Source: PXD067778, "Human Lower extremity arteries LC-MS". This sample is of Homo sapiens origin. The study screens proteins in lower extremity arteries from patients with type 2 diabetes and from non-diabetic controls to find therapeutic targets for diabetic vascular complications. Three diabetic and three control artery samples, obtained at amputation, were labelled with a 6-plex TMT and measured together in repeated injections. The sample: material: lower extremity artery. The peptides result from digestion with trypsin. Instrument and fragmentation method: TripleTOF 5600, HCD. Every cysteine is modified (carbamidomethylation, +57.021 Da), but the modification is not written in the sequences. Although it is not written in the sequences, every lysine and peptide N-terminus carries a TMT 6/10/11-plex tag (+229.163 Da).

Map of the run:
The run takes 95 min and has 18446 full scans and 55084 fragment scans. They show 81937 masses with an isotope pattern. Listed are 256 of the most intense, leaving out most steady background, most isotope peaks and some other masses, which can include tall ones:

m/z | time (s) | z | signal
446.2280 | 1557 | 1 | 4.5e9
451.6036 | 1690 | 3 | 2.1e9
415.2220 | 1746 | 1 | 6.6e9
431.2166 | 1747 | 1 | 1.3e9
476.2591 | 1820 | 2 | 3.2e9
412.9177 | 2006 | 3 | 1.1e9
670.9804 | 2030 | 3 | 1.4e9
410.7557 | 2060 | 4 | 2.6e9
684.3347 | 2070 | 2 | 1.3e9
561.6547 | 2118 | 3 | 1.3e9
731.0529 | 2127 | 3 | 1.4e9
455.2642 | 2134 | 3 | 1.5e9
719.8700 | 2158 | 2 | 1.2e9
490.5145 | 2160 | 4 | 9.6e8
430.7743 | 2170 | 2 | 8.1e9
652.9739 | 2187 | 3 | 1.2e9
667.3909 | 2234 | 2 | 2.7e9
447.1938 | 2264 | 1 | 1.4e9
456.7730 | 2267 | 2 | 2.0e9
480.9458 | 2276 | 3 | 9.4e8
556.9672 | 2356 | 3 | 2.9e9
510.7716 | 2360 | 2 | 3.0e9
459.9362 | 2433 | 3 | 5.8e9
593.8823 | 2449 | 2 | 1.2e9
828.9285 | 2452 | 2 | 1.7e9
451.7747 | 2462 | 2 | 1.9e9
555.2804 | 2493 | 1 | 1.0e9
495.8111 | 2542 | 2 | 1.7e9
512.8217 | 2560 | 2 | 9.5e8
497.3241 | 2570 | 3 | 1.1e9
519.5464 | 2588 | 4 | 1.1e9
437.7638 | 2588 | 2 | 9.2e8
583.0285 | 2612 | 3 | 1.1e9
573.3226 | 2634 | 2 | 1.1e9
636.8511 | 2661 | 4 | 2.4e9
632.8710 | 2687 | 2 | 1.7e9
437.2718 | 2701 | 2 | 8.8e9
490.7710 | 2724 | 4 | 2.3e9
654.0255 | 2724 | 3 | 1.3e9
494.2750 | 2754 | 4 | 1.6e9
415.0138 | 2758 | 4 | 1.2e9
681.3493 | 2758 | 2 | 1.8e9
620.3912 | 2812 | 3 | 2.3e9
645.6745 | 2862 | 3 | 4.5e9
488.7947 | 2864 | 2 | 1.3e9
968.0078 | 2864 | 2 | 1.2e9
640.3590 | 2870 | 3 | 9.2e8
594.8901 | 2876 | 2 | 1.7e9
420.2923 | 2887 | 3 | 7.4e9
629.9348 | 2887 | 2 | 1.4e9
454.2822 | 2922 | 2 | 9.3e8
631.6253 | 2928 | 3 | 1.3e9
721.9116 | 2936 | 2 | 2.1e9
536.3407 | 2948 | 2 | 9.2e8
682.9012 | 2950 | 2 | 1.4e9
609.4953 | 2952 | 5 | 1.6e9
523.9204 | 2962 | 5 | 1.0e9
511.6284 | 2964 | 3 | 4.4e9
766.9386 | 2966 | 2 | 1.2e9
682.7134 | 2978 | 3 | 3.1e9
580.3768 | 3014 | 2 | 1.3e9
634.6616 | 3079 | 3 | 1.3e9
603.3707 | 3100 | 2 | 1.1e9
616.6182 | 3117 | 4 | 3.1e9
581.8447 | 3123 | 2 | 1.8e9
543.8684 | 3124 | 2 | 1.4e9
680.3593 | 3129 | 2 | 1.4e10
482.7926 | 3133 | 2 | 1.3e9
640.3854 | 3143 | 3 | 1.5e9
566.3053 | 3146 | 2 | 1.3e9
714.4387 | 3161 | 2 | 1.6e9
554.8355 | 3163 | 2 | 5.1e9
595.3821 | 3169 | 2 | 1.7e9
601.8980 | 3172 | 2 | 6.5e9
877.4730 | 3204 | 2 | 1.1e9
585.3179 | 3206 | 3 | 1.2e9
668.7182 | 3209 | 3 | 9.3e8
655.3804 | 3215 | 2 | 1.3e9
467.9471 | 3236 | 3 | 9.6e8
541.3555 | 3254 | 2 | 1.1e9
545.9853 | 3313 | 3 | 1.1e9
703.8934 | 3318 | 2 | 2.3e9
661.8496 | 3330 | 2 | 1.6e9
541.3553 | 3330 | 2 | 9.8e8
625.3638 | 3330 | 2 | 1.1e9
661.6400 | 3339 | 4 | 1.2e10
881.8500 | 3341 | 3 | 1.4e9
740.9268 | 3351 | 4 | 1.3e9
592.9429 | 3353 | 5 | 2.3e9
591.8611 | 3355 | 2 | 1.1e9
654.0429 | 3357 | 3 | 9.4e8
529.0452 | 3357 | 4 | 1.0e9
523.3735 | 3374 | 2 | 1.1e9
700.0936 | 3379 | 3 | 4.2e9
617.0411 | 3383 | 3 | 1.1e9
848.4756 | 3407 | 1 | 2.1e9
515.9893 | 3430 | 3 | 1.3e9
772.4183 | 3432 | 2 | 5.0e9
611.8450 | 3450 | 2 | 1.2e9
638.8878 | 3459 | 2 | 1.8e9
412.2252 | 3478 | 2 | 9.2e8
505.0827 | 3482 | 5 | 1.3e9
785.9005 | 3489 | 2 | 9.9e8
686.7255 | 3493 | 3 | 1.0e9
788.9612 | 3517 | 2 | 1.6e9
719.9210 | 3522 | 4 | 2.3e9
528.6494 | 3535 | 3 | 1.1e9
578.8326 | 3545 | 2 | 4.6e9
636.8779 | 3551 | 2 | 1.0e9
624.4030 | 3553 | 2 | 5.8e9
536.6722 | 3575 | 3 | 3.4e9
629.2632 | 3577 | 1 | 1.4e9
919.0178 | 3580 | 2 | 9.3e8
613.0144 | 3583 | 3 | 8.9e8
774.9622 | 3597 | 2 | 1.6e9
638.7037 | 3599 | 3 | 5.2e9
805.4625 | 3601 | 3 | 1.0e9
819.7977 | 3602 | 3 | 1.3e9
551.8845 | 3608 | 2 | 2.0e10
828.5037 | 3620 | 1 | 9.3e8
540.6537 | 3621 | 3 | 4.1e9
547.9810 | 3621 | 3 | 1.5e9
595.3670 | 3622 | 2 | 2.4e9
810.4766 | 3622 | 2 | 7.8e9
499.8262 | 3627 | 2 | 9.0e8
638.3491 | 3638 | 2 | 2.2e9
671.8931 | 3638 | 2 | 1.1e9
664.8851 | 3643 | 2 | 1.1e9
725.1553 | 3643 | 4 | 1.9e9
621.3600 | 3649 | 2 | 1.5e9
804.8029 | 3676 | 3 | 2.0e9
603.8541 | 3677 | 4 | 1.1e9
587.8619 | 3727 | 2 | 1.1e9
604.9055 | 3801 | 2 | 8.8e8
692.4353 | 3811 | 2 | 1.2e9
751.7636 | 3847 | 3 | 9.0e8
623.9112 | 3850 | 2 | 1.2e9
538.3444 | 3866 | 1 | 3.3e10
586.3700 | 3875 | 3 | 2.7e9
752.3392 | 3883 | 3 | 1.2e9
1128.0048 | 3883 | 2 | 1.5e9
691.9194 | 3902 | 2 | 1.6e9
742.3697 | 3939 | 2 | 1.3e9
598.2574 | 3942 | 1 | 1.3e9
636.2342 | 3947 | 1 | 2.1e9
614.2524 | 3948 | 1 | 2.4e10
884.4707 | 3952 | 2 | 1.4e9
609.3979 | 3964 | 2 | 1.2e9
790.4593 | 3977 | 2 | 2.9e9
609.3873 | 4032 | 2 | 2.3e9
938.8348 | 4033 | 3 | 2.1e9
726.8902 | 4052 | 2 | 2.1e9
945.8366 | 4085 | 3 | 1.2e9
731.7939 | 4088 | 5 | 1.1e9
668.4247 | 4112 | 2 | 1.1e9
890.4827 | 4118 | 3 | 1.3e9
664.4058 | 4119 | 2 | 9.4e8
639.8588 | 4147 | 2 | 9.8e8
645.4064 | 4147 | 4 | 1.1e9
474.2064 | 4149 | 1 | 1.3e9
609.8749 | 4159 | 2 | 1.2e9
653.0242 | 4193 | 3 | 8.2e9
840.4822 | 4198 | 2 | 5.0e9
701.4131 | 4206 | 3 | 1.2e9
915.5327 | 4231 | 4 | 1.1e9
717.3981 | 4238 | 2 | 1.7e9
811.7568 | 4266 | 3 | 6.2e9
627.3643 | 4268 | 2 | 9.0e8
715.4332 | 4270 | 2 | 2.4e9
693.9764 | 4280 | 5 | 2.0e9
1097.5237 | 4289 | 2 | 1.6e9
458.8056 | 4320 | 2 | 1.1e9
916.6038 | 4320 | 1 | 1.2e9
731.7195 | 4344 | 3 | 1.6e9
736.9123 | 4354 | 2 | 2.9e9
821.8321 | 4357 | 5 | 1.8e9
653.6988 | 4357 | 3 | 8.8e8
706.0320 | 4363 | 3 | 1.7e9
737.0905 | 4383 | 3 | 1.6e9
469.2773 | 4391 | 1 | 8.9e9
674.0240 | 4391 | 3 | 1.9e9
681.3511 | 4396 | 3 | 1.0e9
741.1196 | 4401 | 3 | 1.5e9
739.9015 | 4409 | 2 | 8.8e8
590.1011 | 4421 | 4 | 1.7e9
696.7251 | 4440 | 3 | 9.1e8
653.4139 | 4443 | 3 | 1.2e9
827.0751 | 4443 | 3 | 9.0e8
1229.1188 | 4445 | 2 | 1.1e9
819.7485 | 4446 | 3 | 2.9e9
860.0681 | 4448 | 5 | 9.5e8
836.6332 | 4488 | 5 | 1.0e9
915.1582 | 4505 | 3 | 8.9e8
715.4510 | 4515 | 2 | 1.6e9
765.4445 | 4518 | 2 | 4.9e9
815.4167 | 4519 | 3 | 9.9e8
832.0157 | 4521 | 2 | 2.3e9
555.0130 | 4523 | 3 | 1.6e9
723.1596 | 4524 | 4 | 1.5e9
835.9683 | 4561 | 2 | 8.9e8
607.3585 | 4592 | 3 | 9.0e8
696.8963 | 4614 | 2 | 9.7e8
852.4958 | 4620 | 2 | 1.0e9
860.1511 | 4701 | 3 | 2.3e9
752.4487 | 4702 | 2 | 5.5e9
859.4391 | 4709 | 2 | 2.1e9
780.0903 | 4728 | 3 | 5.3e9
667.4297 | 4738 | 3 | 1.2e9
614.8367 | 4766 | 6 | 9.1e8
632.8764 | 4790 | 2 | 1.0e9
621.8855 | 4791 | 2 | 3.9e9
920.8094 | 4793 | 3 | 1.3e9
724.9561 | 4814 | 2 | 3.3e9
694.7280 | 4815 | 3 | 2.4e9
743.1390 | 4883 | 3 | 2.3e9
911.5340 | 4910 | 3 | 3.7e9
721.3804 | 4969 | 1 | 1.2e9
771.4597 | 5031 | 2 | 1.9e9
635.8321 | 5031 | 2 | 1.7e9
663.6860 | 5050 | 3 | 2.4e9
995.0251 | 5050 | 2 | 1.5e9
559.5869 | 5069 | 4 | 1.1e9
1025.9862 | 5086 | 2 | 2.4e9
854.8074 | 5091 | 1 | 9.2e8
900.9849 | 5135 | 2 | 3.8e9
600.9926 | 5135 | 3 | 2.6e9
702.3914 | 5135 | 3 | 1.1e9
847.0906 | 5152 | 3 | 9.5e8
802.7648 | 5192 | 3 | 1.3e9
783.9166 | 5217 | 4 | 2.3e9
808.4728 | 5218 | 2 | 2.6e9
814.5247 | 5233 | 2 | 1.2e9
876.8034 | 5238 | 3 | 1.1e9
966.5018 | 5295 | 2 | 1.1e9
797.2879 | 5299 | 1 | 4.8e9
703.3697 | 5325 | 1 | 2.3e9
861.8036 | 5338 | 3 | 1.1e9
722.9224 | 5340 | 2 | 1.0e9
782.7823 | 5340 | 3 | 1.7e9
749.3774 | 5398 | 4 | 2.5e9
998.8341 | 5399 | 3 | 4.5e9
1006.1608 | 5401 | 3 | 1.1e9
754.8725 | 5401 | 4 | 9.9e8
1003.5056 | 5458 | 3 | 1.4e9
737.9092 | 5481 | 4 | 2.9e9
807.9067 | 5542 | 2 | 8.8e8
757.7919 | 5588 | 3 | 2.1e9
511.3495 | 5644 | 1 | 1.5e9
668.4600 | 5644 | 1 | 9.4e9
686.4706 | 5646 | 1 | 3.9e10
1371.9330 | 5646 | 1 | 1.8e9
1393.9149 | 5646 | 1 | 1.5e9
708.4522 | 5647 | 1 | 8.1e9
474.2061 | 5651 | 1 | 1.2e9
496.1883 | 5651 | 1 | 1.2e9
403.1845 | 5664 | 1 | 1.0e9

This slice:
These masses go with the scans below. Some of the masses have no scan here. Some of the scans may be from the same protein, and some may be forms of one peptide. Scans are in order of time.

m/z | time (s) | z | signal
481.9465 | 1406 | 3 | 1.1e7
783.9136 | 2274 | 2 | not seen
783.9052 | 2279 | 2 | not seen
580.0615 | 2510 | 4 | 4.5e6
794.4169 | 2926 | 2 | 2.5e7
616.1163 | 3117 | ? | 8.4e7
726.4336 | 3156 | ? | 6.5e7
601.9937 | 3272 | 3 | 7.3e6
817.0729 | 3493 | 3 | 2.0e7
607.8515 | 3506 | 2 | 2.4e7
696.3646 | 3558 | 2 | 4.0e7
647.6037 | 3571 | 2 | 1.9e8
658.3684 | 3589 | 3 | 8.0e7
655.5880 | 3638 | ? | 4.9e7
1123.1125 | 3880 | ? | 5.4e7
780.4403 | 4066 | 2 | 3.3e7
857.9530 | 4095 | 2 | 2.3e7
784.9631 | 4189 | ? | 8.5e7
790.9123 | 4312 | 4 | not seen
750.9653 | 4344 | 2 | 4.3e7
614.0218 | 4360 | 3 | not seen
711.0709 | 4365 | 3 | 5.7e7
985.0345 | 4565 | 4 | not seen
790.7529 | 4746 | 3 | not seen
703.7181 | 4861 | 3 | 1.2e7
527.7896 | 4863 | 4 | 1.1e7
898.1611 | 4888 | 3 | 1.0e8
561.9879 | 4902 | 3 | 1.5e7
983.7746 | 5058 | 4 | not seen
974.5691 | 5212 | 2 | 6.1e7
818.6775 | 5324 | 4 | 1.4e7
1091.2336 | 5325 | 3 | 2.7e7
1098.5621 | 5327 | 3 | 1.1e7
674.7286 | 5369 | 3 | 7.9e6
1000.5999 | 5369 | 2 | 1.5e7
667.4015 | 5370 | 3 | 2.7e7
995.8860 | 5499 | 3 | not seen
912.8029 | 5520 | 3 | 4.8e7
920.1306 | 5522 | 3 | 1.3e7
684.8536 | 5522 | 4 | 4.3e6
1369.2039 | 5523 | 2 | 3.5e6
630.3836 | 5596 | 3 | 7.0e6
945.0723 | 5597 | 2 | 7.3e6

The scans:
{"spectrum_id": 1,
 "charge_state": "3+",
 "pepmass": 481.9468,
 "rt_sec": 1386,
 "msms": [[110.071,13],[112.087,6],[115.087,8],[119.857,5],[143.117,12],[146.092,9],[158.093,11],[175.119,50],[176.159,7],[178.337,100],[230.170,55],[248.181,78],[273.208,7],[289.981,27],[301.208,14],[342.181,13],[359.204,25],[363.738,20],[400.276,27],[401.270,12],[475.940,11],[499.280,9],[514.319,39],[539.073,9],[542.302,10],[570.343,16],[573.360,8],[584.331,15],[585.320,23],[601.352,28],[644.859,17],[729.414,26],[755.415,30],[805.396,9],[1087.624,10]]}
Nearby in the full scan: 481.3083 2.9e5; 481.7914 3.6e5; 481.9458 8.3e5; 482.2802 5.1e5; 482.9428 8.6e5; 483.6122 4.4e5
Rank 1: AVNSAGISRPSR
Confidence: confident
Source protein: Myomesin-2 (MYOM2, P54296)
Ions assigned: 112.087: imm. R-NH3, 158.093: y1-NH3, 175.119: y1, 230.170: tag ion, 301.208: b1, 342.181: y3-NH3, 359.204: y3, 400.276: b2, 475.940: p-H2O+++, 514.319: b3, 573.360: a4, 584.331: b4-NH3, 601.352: b4, 729.414: b6, 755.415: y7-NH3

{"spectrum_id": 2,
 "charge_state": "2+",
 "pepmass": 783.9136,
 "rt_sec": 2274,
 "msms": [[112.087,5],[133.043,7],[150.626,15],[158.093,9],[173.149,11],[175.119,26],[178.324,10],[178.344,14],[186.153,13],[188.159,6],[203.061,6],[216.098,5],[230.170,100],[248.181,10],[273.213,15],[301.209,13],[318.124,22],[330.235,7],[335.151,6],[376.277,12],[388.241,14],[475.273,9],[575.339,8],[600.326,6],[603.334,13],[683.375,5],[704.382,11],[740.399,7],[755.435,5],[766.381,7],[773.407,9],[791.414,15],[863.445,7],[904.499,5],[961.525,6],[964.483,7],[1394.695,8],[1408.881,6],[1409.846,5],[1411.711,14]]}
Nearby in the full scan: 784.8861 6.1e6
Rank 1: ASSQTSLGGTICR
Confidence: confident
Source protein: Myomesin-2 (MYOM2, P54296)
Ions assigned: 112.087: imm. R-NH3, 133.043: imm. C(cam), 158.093: y1-NH3, 175.119: y1, 216.098: internal-GGT, 230.170: tag ion, 273.213: a1, 301.209: b1, 318.124: y2-NH3, 335.151: y2, 388.241: b2, 475.273: b3, 575.339: a4, 603.334: b4, 704.382: b5, 773.407: b6-H2O, 791.414: b6, 863.445: y8, 904.499: b7, 961.525: b8

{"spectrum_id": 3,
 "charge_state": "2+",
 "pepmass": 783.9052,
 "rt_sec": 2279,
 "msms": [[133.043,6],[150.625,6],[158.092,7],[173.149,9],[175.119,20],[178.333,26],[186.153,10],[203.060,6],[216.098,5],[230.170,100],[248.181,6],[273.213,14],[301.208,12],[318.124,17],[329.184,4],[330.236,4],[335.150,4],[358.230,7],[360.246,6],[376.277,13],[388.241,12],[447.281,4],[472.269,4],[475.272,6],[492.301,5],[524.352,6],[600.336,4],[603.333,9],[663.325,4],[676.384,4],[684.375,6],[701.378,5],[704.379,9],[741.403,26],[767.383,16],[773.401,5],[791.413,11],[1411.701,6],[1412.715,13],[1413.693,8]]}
Same precursor as scan 2 and at about the same time. Shared peaks include scan 2's b1, b2, b3, b4, b5, b6, y1 and y2.
Rank 1: ASSQTSLGGTICR
Confidence: probable
Source protein: Myomesin-2 (MYOM2, P54296)
Ions assigned: 133.043: imm. C(cam), 158.092: y1-NH3, 175.119: y1, 216.098: internal-GGT, 230.170: tag ion, 273.213: a1, 301.208: b1, 318.124: y2-NH3, 329.184: internal-LGGT, 335.150: y2, 360.246: a2, 388.241: b2, 447.281: a3, 475.272: b3, 603.333: b4, 663.325: y6, 676.384: a5, 704.379: b5, 773.401: b6-H2O, 791.413: b6

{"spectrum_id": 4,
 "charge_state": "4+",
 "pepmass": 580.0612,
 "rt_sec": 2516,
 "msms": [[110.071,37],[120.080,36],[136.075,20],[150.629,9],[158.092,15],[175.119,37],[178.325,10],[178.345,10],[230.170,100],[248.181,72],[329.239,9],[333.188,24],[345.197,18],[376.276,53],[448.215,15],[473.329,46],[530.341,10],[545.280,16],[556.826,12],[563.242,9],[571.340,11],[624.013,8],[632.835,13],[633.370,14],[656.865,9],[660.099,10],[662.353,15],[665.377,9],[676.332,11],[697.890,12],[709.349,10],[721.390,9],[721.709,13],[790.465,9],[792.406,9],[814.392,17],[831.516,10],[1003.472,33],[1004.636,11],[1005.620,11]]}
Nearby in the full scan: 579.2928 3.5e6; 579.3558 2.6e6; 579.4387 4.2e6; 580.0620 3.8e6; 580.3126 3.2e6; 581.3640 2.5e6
Rank 1: DTPPKREEMVLDDSAR
Confidence: probable
Source protein: Sarcoplasmic/endoplasmic reticulum calcium ATPase 1 (ATP2A1, O14983)
Ions assigned: 158.092: y1-NH3, 175.119: y1, 230.170: tag ion, 333.188: y3, 345.197: b1, 448.215: y4, 563.242: y5, 624.013: b12+++, 633.370: b7-NH3++, 662.353: b13+++, 676.332: y6, 697.890: b8-NH3++

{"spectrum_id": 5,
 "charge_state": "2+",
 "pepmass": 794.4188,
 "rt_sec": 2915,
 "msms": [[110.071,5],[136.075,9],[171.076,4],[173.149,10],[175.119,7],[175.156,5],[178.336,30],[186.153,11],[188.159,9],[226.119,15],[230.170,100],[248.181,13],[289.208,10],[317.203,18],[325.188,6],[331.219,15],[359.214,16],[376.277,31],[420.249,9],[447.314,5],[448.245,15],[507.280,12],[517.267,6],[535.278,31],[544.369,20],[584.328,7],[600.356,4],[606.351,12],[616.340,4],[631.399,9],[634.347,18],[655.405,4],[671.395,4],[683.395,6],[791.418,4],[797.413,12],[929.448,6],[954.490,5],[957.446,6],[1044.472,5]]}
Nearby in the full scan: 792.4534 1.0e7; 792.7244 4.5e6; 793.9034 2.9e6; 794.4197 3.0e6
Rank 1: SMSVYCSPAK
Confidence: confident
Source protein: Sarcoplasmic/endoplasmic reticulum calcium ATPase 1 (ATP2A1, O14983)
Ions assigned: 136.075: imm. Y, 230.170: tag ion, 289.208: a1, 317.203: b1, 376.277: y1, 420.249: a2, 447.314: y2, 448.245: b2, 507.280: a3, 517.267: b3-H2O, 535.278: b3, 544.369: y3, 606.351: a4, 616.340: b4-H2O, 631.399: y4, 634.347: b4, 797.413: b5, 929.448: a6, 954.490: y6, 957.446: b6, 1044.472: b7

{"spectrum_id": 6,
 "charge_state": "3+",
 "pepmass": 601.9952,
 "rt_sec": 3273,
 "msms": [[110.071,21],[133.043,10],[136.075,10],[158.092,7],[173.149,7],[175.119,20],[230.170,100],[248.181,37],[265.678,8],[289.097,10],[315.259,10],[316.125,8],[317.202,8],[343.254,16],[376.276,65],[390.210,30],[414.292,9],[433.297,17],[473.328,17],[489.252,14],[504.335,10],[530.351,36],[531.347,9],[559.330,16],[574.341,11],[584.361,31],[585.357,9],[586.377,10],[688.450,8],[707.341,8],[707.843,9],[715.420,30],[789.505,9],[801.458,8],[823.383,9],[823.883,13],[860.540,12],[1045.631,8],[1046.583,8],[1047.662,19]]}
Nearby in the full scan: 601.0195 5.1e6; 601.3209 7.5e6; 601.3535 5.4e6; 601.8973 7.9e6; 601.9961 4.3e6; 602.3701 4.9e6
Rank 1: DGSLICQAAEPGK
Confidence: confident
Source protein: Myomesin-2 (MYOM2, P54296)
Ions assigned: 133.043: imm. C(cam), 230.170: tag ion, 265.678: y3++, 317.202: a1, 376.276: y1, 433.297: y2, 489.252: b3, 530.351: y3, 715.420: b5

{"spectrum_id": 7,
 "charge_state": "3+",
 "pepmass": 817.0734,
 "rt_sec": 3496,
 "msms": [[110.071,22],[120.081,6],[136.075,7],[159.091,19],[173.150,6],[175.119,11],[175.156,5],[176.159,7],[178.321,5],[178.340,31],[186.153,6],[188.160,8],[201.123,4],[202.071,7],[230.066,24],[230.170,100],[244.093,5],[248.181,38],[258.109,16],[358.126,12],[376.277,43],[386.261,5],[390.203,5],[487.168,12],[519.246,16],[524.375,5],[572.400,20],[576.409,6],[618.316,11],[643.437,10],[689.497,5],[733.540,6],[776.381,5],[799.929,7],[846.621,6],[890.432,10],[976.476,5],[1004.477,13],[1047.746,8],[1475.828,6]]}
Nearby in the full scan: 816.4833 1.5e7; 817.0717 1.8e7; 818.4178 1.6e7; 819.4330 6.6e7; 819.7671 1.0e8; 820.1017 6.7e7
Rank 1: CEVGTNNWVQCNDAPVK
Confidence: confident
Source protein: Myomesin-2 (MYOM2, P54296)
Ions assigned: 159.091: imm. W, 230.170: tag ion, 376.277: y1, 390.203: b1, 519.246: b2, 572.400: y3, 618.316: b3, 643.437: y4, 776.381: b5, 890.432: b6, 976.476: a7, 1004.477: b7

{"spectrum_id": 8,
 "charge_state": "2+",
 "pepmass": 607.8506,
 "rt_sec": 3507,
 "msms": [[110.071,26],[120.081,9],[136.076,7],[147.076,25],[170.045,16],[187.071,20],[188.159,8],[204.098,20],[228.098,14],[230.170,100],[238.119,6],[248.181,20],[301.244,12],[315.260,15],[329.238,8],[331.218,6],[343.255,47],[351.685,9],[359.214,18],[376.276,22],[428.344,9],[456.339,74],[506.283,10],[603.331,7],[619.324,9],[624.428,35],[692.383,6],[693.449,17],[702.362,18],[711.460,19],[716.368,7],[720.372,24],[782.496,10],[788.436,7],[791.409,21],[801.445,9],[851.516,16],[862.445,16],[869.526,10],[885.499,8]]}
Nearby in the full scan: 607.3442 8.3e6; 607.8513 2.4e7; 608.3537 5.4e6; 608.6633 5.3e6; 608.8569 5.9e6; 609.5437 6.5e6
Rank 1: LIPASASAAGQ
Confidence: confident
Source protein: Myomesin-2 (MYOM2, P54296)
Ions assigned: 147.076: y1, 187.071: y2-NH3, 204.098: y2, 230.170: tag ion, 315.260: a1, 343.255: b1, 428.344: a2, 456.339: b2, 624.428: b4, 693.449: b5-H2O, 711.460: b5, 782.496: b6, 851.516: b7-H2O, 869.526: b7

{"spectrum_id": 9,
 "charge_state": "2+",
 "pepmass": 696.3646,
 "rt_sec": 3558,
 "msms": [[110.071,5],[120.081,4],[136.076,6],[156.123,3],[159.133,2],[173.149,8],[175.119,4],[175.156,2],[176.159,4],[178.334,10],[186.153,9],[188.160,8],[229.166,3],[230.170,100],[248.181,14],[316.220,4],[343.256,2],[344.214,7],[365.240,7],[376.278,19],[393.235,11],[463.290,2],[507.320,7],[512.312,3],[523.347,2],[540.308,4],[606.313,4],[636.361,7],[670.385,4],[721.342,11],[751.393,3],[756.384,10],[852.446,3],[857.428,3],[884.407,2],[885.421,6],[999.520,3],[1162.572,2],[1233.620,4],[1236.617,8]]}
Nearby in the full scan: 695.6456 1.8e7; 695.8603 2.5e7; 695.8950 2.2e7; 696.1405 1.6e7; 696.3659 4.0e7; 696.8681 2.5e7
Rank 1: YFTDEMK
Confidence: probable
Source protein: Myomesin-2 (MYOM2, P54296)
Ions assigned: 120.081: imm. F, 136.076: imm. Y, 230.170: tag ion, 365.240: a1, 376.278: y1, 393.235: b1, 507.320: y2, 512.312: a2, 540.308: b2, 636.361: y3, 751.393: y4, 756.384: b4, 852.446: y5, 857.428: a5, 885.421: b5, 999.520: y6
Likely co-fragmented peptide: NFDDYMK, 2+, precursor 695.86. Ions: 606.313: b3, 670.385: y3, 721.342: b4, 884.407: b5

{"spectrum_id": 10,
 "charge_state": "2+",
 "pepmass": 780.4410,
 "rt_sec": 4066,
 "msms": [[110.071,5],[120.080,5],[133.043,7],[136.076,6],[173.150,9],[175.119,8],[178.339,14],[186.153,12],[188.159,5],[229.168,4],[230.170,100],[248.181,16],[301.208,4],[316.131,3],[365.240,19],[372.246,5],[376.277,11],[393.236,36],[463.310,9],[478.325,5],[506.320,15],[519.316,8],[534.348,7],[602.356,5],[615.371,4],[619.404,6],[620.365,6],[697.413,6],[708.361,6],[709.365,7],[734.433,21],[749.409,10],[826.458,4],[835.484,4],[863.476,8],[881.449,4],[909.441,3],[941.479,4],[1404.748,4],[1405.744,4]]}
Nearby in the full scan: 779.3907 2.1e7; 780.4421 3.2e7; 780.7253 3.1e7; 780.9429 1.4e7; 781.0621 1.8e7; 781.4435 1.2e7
Rank 1: YLLDEYASK
Confidence: confident
Source protein: Myomesin-2 (MYOM2, P54296)
Ions assigned: 136.076: imm. Y, 230.170: tag ion, 365.240: a1, 376.277: y1, 393.236: b1, 463.310: y2, 478.325: a2, 506.320: b2, 534.348: y3, 619.404: b3, 697.413: y4, 734.433: b4, 826.458: y5, 835.484: a5, 863.476: b5, 941.479: y6

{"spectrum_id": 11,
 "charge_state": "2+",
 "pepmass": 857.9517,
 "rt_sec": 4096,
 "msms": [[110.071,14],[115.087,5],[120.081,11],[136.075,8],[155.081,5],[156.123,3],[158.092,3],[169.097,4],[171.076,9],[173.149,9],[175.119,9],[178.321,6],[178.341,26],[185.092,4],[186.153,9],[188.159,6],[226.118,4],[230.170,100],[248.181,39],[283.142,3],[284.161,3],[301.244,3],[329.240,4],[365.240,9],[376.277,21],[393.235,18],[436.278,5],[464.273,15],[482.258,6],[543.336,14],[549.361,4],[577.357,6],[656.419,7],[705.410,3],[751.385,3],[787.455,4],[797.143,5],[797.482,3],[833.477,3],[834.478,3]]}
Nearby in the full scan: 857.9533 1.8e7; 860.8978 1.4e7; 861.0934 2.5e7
Rank 1: YAIQQMMEDK
Confidence: confident
Source protein: Myomesin-2 (MYOM2, P54296)
Ions assigned: 136.075: imm. Y, 230.170: tag ion, 365.240: a1, 376.277: y1, 393.235: b1, 436.278: a2, 464.273: b2, 549.361: a3, 577.357: b3, 705.410: b4, 751.385: y4, 833.477: b5

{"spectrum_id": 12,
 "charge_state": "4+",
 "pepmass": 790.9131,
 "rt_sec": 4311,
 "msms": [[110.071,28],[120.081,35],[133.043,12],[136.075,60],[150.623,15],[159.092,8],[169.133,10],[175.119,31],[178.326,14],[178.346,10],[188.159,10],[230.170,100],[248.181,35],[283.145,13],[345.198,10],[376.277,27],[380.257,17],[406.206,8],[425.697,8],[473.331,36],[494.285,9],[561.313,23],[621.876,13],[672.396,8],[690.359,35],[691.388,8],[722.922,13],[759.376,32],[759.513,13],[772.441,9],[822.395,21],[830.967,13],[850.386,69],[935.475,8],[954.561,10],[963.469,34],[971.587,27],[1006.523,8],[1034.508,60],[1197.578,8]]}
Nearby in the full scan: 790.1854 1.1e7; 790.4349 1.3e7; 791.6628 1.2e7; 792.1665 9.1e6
Rank 1: TTEECLAYFGVSETTGLTPDQVKR
Confidence: confident
Source protein: Sarcoplasmic/endoplasmic reticulum calcium ATPase 1 (ATP2A1, O14983)
Ions assigned: 120.081: imm. F, 133.043: imm. C(cam), 136.075: imm. Y, 175.119: y1, 230.170: tag ion, 380.257: y4++, 561.313: b3, 621.876: y9++, 672.396: y10++, 690.359: b4, 722.922: y11++, 759.513: y4, 822.395: a5, 830.967: y13++, 850.386: b5, 935.475: a6, 954.561: y6-NH3, 963.469: b6, 971.587: y6, 1034.508: b7, 1197.578: b8

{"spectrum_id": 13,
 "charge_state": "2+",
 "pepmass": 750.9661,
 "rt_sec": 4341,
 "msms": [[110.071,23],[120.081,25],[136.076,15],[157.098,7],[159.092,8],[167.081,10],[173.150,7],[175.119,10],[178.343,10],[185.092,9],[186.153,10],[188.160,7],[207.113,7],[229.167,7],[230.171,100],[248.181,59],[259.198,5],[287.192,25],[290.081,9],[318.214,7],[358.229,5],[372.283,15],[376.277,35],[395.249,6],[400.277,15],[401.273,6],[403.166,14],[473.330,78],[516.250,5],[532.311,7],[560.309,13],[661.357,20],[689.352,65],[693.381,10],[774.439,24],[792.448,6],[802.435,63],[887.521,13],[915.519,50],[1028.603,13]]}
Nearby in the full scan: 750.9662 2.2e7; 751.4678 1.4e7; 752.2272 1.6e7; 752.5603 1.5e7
Rank 1: GICELLIPK
Confidence: confident
Source protein: Myomesin-2 (MYOM2, P54296)
Ions assigned: 230.171: tag ion, 259.198: a1, 287.192: b1, 290.081: internal-CE, 372.283: a2, 376.277: y1, 400.277: b2, 403.166: internal-ICE, 473.330: y2, 516.250: internal-ICEL, 532.311: a3, 560.309: b3, 661.357: a4, 689.352: b4, 774.439: a5, 802.435: b5, 887.521: a6, 915.519: b6, 1028.603: b7

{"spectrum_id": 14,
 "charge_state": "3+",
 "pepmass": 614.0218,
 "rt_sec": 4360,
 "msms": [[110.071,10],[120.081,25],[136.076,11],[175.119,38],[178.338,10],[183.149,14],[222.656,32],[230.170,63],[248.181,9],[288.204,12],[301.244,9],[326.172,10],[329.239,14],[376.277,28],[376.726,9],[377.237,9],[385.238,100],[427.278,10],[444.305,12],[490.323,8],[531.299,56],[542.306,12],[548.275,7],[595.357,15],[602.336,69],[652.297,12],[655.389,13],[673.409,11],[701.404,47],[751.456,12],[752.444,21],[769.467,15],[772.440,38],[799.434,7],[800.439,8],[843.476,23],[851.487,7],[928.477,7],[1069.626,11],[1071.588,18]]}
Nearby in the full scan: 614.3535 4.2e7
Rank 1: VSDAVAALDPLDLRR
Confidence: confident
Source protein: Myomesin-2 (MYOM2, P54296)
Ions assigned: 175.119: y1, 222.656: y3++, 230.170: tag ion, 301.244: a1, 326.172: internal-LDP, 329.239: b1, 376.726: y6-NH3++, 385.238: y6++, 427.278: y3-NH3, 444.305: y3, 531.299: b3, 542.306: y4-NH3, 595.357: internal-PLDLR, 602.336: b4, 655.389: y12++, 673.409: a5, 701.404: b5, 751.456: y6-H2O, 752.444: y6-NH3, 769.467: y6, 772.440: b6, 843.476: b7, 1071.588: b9

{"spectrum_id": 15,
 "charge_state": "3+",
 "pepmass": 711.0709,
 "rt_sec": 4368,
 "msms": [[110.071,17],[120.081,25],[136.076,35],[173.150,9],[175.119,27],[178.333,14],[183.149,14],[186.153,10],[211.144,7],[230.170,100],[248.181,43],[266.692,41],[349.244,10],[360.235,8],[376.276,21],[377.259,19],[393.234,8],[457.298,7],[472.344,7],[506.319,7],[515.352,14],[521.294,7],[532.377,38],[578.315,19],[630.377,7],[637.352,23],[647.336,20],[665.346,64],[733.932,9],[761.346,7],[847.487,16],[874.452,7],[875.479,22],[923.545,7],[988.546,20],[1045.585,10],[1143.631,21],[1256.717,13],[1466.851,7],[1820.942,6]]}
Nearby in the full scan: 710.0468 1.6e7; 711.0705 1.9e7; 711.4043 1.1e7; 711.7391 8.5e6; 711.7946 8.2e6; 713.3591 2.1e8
Rank 1: FSGGSPILGYYLDKR
Confidence: confident
Source protein: Myomesin-2 (MYOM2, P54296)
Ions assigned: 120.081: imm. F, 136.076: imm. Y, 175.119: y1, 183.149: internal-PI-CO, 211.144: internal-PI, 230.170: tag ion, 266.692: y2++, 349.244: a1, 515.352: y2-NH3, 521.294: b3, 532.377: y2, 578.315: b4, 630.377: y3-NH3, 637.352: a5, 647.336: b5-H2O, 665.346: b5, 733.932: y10++, 847.487: a7, 875.479: b7, 923.545: y5, 1045.585: b9, 1143.631: y7, 1256.717: y8, 1466.851: y10

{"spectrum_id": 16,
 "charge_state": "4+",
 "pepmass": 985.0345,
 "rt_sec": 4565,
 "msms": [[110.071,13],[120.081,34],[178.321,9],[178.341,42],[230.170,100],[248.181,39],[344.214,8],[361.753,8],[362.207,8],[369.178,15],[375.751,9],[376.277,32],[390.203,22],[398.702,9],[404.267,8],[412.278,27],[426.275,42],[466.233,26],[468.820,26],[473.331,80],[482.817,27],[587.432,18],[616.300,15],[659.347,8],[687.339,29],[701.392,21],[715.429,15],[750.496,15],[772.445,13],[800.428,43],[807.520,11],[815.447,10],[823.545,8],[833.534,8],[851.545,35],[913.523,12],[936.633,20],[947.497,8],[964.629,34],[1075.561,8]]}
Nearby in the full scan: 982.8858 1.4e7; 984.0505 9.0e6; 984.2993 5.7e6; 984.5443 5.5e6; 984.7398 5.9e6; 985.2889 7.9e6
Rank 1: NWHEVNSSPSKPTILTVDGLTEGSLYEFK as its M+1 isotope
Confidence: possible
Source protein: Myomesin-2 (MYOM2, P54296), if the peptide is right
Ions assigned: 110.071: imm. H, 120.081: imm. F, 230.170: tag ion, 344.214: b1, 376.277: y1, 398.702: b4++, 815.447: y4

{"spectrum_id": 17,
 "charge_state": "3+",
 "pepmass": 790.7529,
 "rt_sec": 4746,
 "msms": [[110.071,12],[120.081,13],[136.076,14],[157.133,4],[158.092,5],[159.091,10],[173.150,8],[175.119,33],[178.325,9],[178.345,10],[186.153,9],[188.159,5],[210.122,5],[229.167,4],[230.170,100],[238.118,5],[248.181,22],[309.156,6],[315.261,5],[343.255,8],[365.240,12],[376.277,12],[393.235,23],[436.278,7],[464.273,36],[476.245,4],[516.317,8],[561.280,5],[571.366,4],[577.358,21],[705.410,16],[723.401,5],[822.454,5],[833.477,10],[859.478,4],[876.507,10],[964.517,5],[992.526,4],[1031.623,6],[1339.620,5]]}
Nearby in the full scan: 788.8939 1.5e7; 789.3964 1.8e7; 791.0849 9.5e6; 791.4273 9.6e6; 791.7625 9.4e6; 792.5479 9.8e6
Compared with scan 11, the neutral mass is about 655.35 Da heavier. The peaks in common include that scan's b1, b2, b3, b4 and b5. Moved by the same mass: that scan's y1 to 1031.623 (y6 here).
Rank 1: YAIQQMMEDKLAWER
Confidence: confident
Source protein: Myomesin-2 (MYOM2, P54296)
Ions assigned: 136.076: imm. Y, 158.092: y1-NH3, 159.091: imm. W, 175.119: y1, 230.170: tag ion, 365.240: a1, 393.235: b1, 436.278: a2, 464.273: b2, 516.317: y6++, 561.280: y4, 577.358: b3, 705.410: b4, 833.477: b5, 964.517: b6, 1031.623: y6, 1339.620: b9

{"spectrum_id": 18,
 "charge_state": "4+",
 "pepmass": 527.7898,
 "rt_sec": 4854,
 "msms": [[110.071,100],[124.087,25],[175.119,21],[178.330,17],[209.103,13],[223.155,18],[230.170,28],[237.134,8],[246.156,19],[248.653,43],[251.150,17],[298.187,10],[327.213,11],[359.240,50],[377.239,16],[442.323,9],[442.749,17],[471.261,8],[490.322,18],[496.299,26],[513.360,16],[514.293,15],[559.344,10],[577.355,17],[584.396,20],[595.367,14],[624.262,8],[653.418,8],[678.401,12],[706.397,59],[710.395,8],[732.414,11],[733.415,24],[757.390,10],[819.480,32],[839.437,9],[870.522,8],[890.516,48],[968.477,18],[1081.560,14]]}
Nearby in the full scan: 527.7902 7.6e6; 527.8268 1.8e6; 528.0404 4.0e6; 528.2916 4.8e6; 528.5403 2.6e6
Rank 1: FLSELAHLEEDVHLAR
Confidence: confident
Source protein: Myomesin-2 (MYOM2, P54296)
Ions assigned: 110.071: imm. H, 175.119: y1, 209.103: internal-AH, 223.155: internal-HL-CO, 230.170: tag ion, 237.134: internal-VH, 246.156: y2, 248.653: y4++, 251.150: internal-HL, 298.187: y5++, 359.240: y3, 377.239: b1, 490.322: b2, 496.299: y4, 514.293: b7++, 559.344: b3-H2O, 577.355: b3, 595.367: y5, 678.401: a4, 706.397: b4, 710.395: y6, 757.390: b11++, 819.480: b5, 839.437: y7, 890.516: b6, 968.477: y8, 1081.560: y9

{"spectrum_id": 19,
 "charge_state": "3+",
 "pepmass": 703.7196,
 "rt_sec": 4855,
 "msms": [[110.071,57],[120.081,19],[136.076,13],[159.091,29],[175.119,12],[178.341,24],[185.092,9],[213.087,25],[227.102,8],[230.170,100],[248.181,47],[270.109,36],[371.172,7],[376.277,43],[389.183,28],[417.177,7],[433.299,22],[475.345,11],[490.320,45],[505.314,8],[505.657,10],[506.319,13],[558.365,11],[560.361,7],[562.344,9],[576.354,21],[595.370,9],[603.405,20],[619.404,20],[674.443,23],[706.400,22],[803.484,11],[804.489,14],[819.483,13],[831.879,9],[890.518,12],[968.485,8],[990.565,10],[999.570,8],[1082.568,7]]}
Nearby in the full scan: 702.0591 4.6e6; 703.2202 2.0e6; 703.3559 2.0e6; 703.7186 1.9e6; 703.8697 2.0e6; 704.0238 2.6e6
Rank 1: FLSELAHLEEDVHLAR as its M+1 isotope
Confidence: probable
Source protein: Myomesin-2 (MYOM2, P54296)
Ions assigned: 110.071: imm. H, 120.081: imm. F, 175.119: y1, 230.170: tag ion, 490.320: b2, 595.370: y5, 706.400: b4, 819.483: b5, 890.518: b6, 968.485: y8

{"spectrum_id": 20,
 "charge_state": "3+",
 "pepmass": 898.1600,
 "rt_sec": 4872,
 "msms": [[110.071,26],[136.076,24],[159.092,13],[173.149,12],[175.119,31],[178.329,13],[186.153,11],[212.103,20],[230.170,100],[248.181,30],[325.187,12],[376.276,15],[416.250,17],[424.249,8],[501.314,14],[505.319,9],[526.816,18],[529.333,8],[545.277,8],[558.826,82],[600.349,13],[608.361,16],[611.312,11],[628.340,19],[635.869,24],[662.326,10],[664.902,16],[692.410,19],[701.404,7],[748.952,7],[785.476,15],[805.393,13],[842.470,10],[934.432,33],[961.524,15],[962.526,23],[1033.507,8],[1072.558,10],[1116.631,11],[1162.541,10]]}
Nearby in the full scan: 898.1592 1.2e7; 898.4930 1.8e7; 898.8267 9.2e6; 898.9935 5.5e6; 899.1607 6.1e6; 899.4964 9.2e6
Rank 1: WLKDDVLYETETLPNLER
Confidence: confident
Source protein: Myomesin-2 (MYOM2, P54296)
Ions assigned: 136.076: imm. Y, 159.092: imm. W, 175.119: y1, 230.170: tag ion, 325.187: internal-LPN, 416.250: b1, 501.314: b4++, 529.333: b2, 558.826: b5++, 608.361: b6++, 611.312: y5-NH3, 628.340: y5, 664.902: b7++, 701.404: internal-LKDD, 842.470: y7, 1072.558: y9

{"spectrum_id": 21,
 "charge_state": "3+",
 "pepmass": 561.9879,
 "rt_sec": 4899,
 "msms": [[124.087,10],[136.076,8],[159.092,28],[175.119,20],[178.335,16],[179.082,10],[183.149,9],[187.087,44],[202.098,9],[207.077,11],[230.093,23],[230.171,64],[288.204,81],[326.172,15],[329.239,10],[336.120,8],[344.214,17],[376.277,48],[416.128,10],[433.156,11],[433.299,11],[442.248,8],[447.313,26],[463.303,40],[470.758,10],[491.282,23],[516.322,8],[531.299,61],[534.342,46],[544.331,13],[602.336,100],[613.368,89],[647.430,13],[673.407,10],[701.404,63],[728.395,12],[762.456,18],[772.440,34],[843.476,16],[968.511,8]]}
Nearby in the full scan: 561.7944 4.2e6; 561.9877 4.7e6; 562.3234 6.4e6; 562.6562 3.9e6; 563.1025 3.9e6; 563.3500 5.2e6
Relative to scan 14, the neutral mass is about 156.10 Da lighter. Shared peaks include that scan's b1, b3, b4, b5, b6, b7 and y1. Shifted by that mass: scan 14's y3 to 288.204 (y2 here), y6 to 613.368 (y5 here).
Rank 1: VSDAVAALDPLDLR
Confidence: confident
Source protein: Myomesin-2 (MYOM2, P54296)
Ions assigned: 175.119: y1, 230.171: tag ion, 288.204: y2, 326.172: internal-LDP, 329.239: b1, 531.299: b3, 602.336: b4, 613.368: y5, 673.407: a5, 701.404: b5, 728.395: y6, 772.440: b6, 843.476: b7

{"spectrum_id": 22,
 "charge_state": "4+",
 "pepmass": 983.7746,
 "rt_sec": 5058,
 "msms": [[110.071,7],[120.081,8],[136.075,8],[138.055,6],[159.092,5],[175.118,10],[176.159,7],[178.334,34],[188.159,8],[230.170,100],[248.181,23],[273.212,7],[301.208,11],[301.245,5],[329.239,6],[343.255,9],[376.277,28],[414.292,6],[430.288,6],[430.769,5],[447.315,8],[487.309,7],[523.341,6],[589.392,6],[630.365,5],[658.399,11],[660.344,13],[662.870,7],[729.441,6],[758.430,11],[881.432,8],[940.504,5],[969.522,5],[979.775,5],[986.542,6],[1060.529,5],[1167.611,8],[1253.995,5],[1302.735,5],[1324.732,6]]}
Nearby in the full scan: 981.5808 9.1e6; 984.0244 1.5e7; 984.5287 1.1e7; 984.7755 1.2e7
Rank 1: ALSEQINIFFDYSGRDLEDKEGEIQAGAK as its M+1 isotope
Confidence: unlikely
Next best: ALSEQIN[+0.9840]IFFDYSGRDLEDKEGEIQAGAK, unlikely
The 1 Da shift has two readings: isotope or deamidation.
Source protein: Cytoplasmic dynein 1 intermediate chain 2 (DYNC1I2, Q13409), if the peptide is right
Ions assigned, assuming the first: 120.081: imm. F, 136.075: imm. Y, 230.170: tag ion, 273.212: a1, 301.208: b1, 376.277: y1, 414.292: b2, 430.288: y2-NH3, 447.315: y2, 487.309: y3-NH3, 630.365: b4, 758.430: b5

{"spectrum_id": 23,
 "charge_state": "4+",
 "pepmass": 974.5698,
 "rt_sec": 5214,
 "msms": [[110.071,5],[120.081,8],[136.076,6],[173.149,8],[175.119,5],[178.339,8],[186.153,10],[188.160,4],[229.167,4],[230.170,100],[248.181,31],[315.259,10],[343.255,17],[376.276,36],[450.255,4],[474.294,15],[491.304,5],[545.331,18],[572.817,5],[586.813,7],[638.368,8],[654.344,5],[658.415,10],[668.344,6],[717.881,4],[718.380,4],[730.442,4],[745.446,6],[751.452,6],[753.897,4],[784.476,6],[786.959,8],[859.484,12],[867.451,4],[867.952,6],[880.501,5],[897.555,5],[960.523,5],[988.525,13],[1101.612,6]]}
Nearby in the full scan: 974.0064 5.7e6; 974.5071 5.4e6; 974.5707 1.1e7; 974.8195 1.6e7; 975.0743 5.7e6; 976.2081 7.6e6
Rank 1: LMALSNEIKNPTIPLKSELAYEIFDK as its M+1 isotope
Confidence: confident
Source protein: Myomesin-2 (MYOM2, P54296)
Ions assigned: 120.081: imm. F, 136.076: imm. Y, 230.170: tag ion, 315.259: a1, 343.255: b1, 376.276: y1, 474.294: b2, 491.304: y2, 545.331: b3, 638.368: y3, 658.415: b4, 745.446: b5, 751.452: y4, 784.476: internal-PLKSE, 786.959: b10++, 859.484: b6, 880.501: y5, 897.555: internal-PLKSEL, 988.525: b7, 1101.612: b8

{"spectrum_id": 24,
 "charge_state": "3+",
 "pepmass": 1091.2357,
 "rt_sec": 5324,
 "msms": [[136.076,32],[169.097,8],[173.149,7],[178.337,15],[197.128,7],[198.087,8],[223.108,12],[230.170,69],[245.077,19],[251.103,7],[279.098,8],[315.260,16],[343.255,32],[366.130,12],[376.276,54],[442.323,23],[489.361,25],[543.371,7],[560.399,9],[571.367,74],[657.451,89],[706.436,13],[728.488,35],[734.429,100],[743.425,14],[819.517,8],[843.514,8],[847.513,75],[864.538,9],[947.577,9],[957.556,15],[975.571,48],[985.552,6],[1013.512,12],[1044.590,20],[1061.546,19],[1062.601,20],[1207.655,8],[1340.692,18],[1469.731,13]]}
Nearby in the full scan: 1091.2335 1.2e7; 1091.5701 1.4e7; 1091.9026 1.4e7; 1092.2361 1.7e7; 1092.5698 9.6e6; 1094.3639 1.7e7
Rank 1: IVEYLQSYDEITAMTGDGVNDAPALK
Confidence: confident
Source protein: Sarcoplasmic/endoplasmic reticulum calcium ATPase 1 (ATP2A1, O14983)
Ions assigned: 136.076: imm. Y, 169.097: internal-AP, 223.108: internal-SY-CO, 230.170: tag ion, 245.077: internal-DE, 251.103: internal-SY, 279.098: internal-YD, 315.260: a1, 343.255: b1, 366.130: internal-SYD, 376.276: y1, 442.323: b2, 489.361: y2, 543.371: a3, 560.399: y3, 571.367: b3, 657.451: y4, 706.436: a4, 728.488: y5, 734.429: b4, 819.517: a5, 843.514: y6, 847.513: b5, 947.577: a6, 957.556: y7, 975.571: b6, 1044.590: b7-H2O, 1062.601: b7, 1207.655: b8-H2O, 1340.692: b9, 1469.731: b10

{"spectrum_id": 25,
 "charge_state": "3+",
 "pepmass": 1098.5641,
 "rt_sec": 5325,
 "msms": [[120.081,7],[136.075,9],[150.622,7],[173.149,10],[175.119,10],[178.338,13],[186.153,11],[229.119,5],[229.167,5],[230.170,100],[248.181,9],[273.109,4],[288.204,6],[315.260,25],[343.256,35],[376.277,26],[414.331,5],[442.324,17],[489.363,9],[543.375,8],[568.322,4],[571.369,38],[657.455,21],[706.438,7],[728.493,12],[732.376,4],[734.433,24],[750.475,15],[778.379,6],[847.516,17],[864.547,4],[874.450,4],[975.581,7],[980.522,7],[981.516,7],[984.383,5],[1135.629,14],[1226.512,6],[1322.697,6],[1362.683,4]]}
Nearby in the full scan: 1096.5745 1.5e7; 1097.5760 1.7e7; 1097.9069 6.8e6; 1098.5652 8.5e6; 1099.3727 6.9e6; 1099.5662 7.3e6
Rank 1: IVEYLQSYDEITAMTGDGVNDAPALK, carrying a sodium ion in place of a proton (+21.982 Da) at an undetermined site
Confidence: possible
Source protein: Sarcoplasmic/endoplasmic reticulum calcium ATPase 1 (ATP2A1, O14983), if the peptide is right
Ions assigned: 136.075: imm. Y, 229.119: internal-VE, 230.170: tag ion, 315.260: a1, 343.256: b1, 376.277: y1, 414.331: a2, 442.324: b2, 489.363: y2, 543.375: a3, 568.322: y9++, 571.369: b3, 657.455: y4, 706.438: a4, 728.493: y5, 734.433: b4, 847.516: b5, 975.581: b6, 1135.629: y9, 1322.697: b9-H2O

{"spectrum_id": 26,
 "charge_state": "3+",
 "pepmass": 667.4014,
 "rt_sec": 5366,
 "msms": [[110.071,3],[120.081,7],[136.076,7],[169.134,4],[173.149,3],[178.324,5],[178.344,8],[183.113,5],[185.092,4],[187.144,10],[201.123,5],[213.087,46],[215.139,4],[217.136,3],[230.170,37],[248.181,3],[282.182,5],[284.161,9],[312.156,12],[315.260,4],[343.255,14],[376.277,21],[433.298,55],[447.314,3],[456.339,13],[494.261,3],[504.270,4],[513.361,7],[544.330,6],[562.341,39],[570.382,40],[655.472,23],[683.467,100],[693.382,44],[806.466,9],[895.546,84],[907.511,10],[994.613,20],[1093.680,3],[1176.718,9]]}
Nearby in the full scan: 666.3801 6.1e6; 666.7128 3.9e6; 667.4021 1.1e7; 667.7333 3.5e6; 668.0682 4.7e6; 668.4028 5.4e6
Rank 1: LIGGLPDVVTIMEGK
Confidence: confident
Source protein: Myomesin-2 (MYOM2, P54296)
Ions assigned: 183.113: internal-VT-H2O, 185.092: internal-PD-CO, 187.144: internal-TI-CO, 201.123: internal-VT, 213.087: internal-PD, 215.139: internal-TI, 230.170: tag ion, 312.156: internal-PDV, 315.260: a1, 343.255: b1, 376.277: y1, 433.298: y2, 456.339: b2, 513.361: b3, 544.330: y3-H2O, 562.341: y3, 570.382: b4, 655.472: a5, 683.467: b5, 693.382: y4, 806.466: y5, 895.546: b7, 907.511: y6, 994.613: b8, 1093.680: b9, 1176.718: b10-H2O

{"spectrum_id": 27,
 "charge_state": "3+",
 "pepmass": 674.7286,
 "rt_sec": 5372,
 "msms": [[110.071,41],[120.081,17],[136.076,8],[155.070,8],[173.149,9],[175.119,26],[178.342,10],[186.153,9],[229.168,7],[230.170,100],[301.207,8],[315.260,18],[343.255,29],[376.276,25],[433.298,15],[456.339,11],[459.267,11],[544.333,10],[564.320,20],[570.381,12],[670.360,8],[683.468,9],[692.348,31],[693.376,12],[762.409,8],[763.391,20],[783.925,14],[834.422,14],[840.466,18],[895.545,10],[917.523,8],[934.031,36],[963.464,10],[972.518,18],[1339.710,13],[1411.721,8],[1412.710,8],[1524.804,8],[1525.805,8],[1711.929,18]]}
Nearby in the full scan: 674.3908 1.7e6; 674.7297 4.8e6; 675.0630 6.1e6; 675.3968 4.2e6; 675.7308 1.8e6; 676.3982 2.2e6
Against scan 26, the neutral mass is about 21.98 Da heavier. Recurring here: scan 26's b1, b2, b4, b5, y1, y2 and y4. Moved by the same mass: that scan's b7 to 917.523.
Rank 1: LIGGLPDVVTIMEGK plus a sodium ion in place of a proton (+21.982 Da), site not determined
Confidence: probable
Source protein: Myomesin-2 (MYOM2, P54296)
Ions assigned: 230.170: tag ion, 315.260: a1, 343.255: b1, 376.276: y1, 433.298: y2, 456.339: b2, 544.333: y3-H2O, 570.381: b4, 670.360: y10++, 683.468: b5, 693.376: y4, 783.925: y13++, 840.466: y14++, 917.523: b7, 1339.710: y10

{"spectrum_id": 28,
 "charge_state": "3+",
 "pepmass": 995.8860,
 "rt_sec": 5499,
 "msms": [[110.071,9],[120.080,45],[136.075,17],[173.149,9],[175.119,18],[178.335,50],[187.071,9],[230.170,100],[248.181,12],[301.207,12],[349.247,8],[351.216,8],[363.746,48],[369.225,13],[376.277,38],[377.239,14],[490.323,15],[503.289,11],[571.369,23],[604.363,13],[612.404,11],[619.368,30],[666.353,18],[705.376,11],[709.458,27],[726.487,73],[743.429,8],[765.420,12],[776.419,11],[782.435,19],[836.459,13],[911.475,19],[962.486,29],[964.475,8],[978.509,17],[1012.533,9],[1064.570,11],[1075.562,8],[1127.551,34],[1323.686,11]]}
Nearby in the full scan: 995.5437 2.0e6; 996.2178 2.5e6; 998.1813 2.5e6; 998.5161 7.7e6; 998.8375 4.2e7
Rank 1: FLEYETDLTFVGVVGMLDPPRK as its M+1 isotope
Confidence: probable
Source protein: Sarcoplasmic/endoplasmic reticulum calcium ATPase 1 (ATP2A1, O14983)
Ions assigned: 120.080: imm. F, 136.075: imm. Y, 230.170: tag ion, 349.247: a1, 351.216: internal-PPR, 363.746: y4++, 376.277: y1, 377.239: b1, 490.323: b2, 612.404: y3-NH3, 619.368: b3, 709.458: y4-NH3, 726.487: y4, 782.435: b4, 911.475: b5, 1012.533: b6, 1127.551: b7, 1323.686: b9-H2O

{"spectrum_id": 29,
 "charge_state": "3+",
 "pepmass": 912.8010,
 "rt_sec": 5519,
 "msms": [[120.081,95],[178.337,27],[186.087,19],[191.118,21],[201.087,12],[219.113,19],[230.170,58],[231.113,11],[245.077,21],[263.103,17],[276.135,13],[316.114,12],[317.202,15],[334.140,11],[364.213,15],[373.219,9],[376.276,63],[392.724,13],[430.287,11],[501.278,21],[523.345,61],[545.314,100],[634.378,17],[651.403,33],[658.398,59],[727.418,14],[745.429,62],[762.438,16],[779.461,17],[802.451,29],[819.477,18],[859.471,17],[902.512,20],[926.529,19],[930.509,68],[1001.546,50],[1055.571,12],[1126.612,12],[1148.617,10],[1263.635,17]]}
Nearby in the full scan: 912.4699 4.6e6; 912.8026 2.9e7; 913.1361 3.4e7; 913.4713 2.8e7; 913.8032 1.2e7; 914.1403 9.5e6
Rank 1: SLDLSGQAFDEAFAEFQQFK
Confidence: confident
Source protein: Myomesin-2 (MYOM2, P54296)
Ions assigned: 120.081: imm. F, 186.087: internal-GQ, 191.118: internal-AF-CO, 201.087: internal-EA, 219.113: internal-AF, 230.170: tag ion, 245.077: internal-DE, 263.103: internal-FD, 276.135: internal-FQ, 316.114: internal-DEA, 317.202: b1, 334.140: internal-AFD, 376.276: y1, 430.287: b2, 523.345: y2, 545.314: b3, 634.378: y3-NH3, 651.403: y3, 658.398: b4, 727.418: b5-H2O, 745.429: b5, 762.438: y4-NH3, 779.461: y4, 802.451: b6, 902.512: a7, 926.529: y5, 930.509: b7, 1001.546: b8, 1055.571: y6, 1126.612: y7, 1148.617: b9, 1263.635: b10

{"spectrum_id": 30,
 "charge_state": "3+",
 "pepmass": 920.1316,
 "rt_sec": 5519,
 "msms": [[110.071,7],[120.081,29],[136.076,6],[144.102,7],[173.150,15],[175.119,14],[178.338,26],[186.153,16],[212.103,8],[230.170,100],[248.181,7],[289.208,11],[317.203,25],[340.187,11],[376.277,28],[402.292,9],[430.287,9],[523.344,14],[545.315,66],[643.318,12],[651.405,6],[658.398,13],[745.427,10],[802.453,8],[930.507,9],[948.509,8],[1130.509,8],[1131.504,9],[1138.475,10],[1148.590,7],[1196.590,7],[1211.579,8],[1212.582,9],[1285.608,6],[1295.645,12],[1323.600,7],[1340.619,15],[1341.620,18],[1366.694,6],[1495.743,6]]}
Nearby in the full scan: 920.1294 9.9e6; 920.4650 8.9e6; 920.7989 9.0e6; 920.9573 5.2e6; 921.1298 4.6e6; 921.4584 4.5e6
Relative to scan 29, this peptide measures about 21.99 Da heavier. The peaks in common include scan 29's b3, b4, b5, b6, b7, y1, y2 and y3. Moved by the same mass: that scan's y7 to 1148.590.
Rank 1: SLDLSGQAFDEAFAEFQQFK plus a sodium ion in place of a proton (+21.982 Da), site not determined
Confidence: probable
Source protein: Myomesin-2 (MYOM2, P54296)
Ions assigned: 120.081: imm. F, 230.170: tag ion, 289.208: a1, 317.203: b1, 376.277: y1, 402.292: a2, 430.287: b2, 523.344: y2, 545.315: b3, 651.405: y3, 658.398: b4, 745.427: b5, 802.453: b6, 930.507: b7, 1148.590: y7, 1212.582: y19-H2O++, 1366.694: y9, 1495.743: y10

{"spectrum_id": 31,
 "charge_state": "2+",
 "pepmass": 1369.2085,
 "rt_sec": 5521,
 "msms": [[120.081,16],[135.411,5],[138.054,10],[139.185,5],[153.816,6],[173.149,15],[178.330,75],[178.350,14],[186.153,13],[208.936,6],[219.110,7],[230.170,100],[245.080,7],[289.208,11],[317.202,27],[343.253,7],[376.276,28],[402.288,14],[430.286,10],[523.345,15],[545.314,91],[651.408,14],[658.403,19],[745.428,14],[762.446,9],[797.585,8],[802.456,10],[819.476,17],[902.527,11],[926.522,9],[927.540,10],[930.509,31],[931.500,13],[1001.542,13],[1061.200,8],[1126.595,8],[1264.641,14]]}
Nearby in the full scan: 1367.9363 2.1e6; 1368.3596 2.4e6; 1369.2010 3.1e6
Rank 1: SLDLSGQAFDEAFAEFQQFK as its M+1 isotope
Confidence: confident
Source protein: Myomesin-2 (MYOM2, P54296)
Ions assigned: 120.081: imm. F, 230.170: tag ion, 289.208: a1, 317.202: b1, 376.276: y1, 402.288: a2, 430.286: b2, 523.345: y2, 545.314: b3, 651.408: y3, 658.403: b4, 745.428: b5, 762.446: y4-NH3, 802.456: b6, 926.522: y5, 930.509: b7, 1001.542: b8, 1126.595: y7

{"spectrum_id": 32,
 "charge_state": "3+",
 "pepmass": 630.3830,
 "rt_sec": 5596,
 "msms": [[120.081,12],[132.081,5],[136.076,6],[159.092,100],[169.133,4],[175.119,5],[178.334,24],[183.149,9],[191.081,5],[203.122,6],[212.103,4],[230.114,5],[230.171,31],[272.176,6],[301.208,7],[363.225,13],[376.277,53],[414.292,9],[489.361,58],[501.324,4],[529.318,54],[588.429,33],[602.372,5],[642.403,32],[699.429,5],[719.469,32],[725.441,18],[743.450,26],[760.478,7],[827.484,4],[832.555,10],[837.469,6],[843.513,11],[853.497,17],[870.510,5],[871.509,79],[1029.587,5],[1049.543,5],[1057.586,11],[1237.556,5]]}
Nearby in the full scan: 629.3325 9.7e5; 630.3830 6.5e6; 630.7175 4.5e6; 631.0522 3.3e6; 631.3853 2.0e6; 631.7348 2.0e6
Rank 1: ALDLTQWLMVLK
Confidence: confident
Source protein: Sarcoplasmic/endoplasmic reticulum calcium ATPase 1 (ATP2A1, O14983)
Ions assigned: 159.092: imm. W, 212.103: internal-TQ-H2O, 230.114: internal-TQ, 230.171: tag ion, 301.208: b1, 376.277: y1, 414.292: b2, 489.361: y2, 501.324: a3, 529.318: b3, 588.429: y3, 642.403: b4, 719.469: y4, 725.441: b5-H2O, 743.450: b5, 832.555: y5, 843.513: a6, 853.497: b6-H2O, 871.509: b6, 1057.586: b7

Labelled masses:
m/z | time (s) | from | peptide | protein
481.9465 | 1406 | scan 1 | AVNSAGISRPSR | MYOM2
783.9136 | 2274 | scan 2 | ASSQTSLGGTICR | MYOM2
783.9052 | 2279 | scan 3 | ASSQTSLGGTICR | MYOM2
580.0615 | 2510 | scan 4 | DTPPKREEMVLDDSAR | ATP2A1
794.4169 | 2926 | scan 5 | SMSVYCSPAK | ATP2A1
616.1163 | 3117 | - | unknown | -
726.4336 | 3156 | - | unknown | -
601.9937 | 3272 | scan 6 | DGSLICQAAEPGK | MYOM2
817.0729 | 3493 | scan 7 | CEVGTNNWVQCNDAPVK | MYOM2
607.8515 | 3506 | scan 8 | LIPASASAAGQ | MYOM2
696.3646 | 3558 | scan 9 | YFTDEMK | MYOM2
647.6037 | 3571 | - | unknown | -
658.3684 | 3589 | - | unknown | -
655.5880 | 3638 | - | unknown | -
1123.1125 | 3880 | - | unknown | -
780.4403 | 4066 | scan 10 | YLLDEYASK | MYOM2
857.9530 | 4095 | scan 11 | YAIQQMMEDK | MYOM2
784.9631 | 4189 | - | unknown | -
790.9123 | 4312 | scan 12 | TTEECLAYFGVSETTGLTPDQVKR | ATP2A1
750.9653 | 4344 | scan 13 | GICELLIPK | MYOM2
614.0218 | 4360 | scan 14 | VSDAVAALDPLDLRR | MYOM2
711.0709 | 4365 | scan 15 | FSGGSPILGYYLDKR | MYOM2
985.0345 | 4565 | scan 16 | NWHEVNSSPSKPTILTVDGLTEGSLYEFK as its M+1 isotope (uncertain) | MYOM2, if the peptide is right
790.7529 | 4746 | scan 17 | YAIQQMMEDKLAWER | MYOM2
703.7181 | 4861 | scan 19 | FLSELAHLEEDVHLAR as its M+1 isotope | MYOM2
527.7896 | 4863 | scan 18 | FLSELAHLEEDVHLAR | MYOM2
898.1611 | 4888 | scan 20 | WLKDDVLYETETLPNLER | MYOM2
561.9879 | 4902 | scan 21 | VSDAVAALDPLDLR | MYOM2
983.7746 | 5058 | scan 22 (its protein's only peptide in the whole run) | ALSEQINIFFDYSGRDLEDKEGEIQAGAK as its M+1 isotope (only a guess) | DYNC1I2, if the peptide is right (rests on one peptide)
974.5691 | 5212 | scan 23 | LMALSNEIKNPTIPLKSELAYEIFDK as its M+1 isotope | MYOM2
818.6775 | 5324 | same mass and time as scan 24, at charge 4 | IVEYLQSYDEITAMTGDGVNDAPALK | ATP2A1
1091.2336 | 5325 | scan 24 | IVEYLQSYDEITAMTGDGVNDAPALK | ATP2A1
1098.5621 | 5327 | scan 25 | IVEYLQSYDEITAMTGDGVNDAPALK, carrying a sodium ion in place of a proton (+21.982 Da) at an undetermined site (only a guess) | ATP2A1, if the peptide is right
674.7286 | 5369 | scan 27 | LIGGLPDVVTIMEGK plus a sodium ion in place of a proton (+21.982 Da), site not determined | MYOM2
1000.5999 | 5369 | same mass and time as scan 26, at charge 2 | LIGGLPDVVTIMEGK | MYOM2
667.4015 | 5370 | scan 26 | LIGGLPDVVTIMEGK | MYOM2
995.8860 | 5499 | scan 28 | FLEYETDLTFVGVVGMLDPPRK as its M+1 isotope | ATP2A1
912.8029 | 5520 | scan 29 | SLDLSGQAFDEAFAEFQQFK | MYOM2
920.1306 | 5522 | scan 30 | SLDLSGQAFDEAFAEFQQFK with a sodium ion in place of a proton (+21.982 Da) (unlocalised) | MYOM2
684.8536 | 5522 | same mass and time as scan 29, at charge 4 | SLDLSGQAFDEAFAEFQQFK | MYOM2
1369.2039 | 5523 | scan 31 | SLDLSGQAFDEAFAEFQQFK as its M+1 isotope | MYOM2
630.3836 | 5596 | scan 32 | ALDLTQWLMVLK | ATP2A1
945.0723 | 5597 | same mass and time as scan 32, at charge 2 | ALDLTQWLMVLK | ATP2A1

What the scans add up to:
- Scans 1, 2, 3, 6, 7, 8, 9, 10, 11, 13, 14, 15, 17, 18, 19, 20, 21, 23, 26, 27, 29, 30 and 31: 18 peptides of Myomesin-2 (MYOM2, P54296). These scans cover residues 27-35, 57-69, 104-119, 129-143, 190-202, 422-438, 459-485, 736-750, 1004-1029, 1163-1189, 1255-1261, 1315-1334, 1346-1360 and 1455-1465 of its 1465 residues. Scan 16 may belong here too.
- Scans 4, 5, 12, 24, 28 and 32: 6 peptides of Sarcoplasmic/endoplasmic reticulum calcium ATPase 1 (ATP2A1, O14983). These scans cover residues 8-31, 493-502, 568-605, 687-712 and 961-972 of its 1001 residues. Scan 25 may belong here too.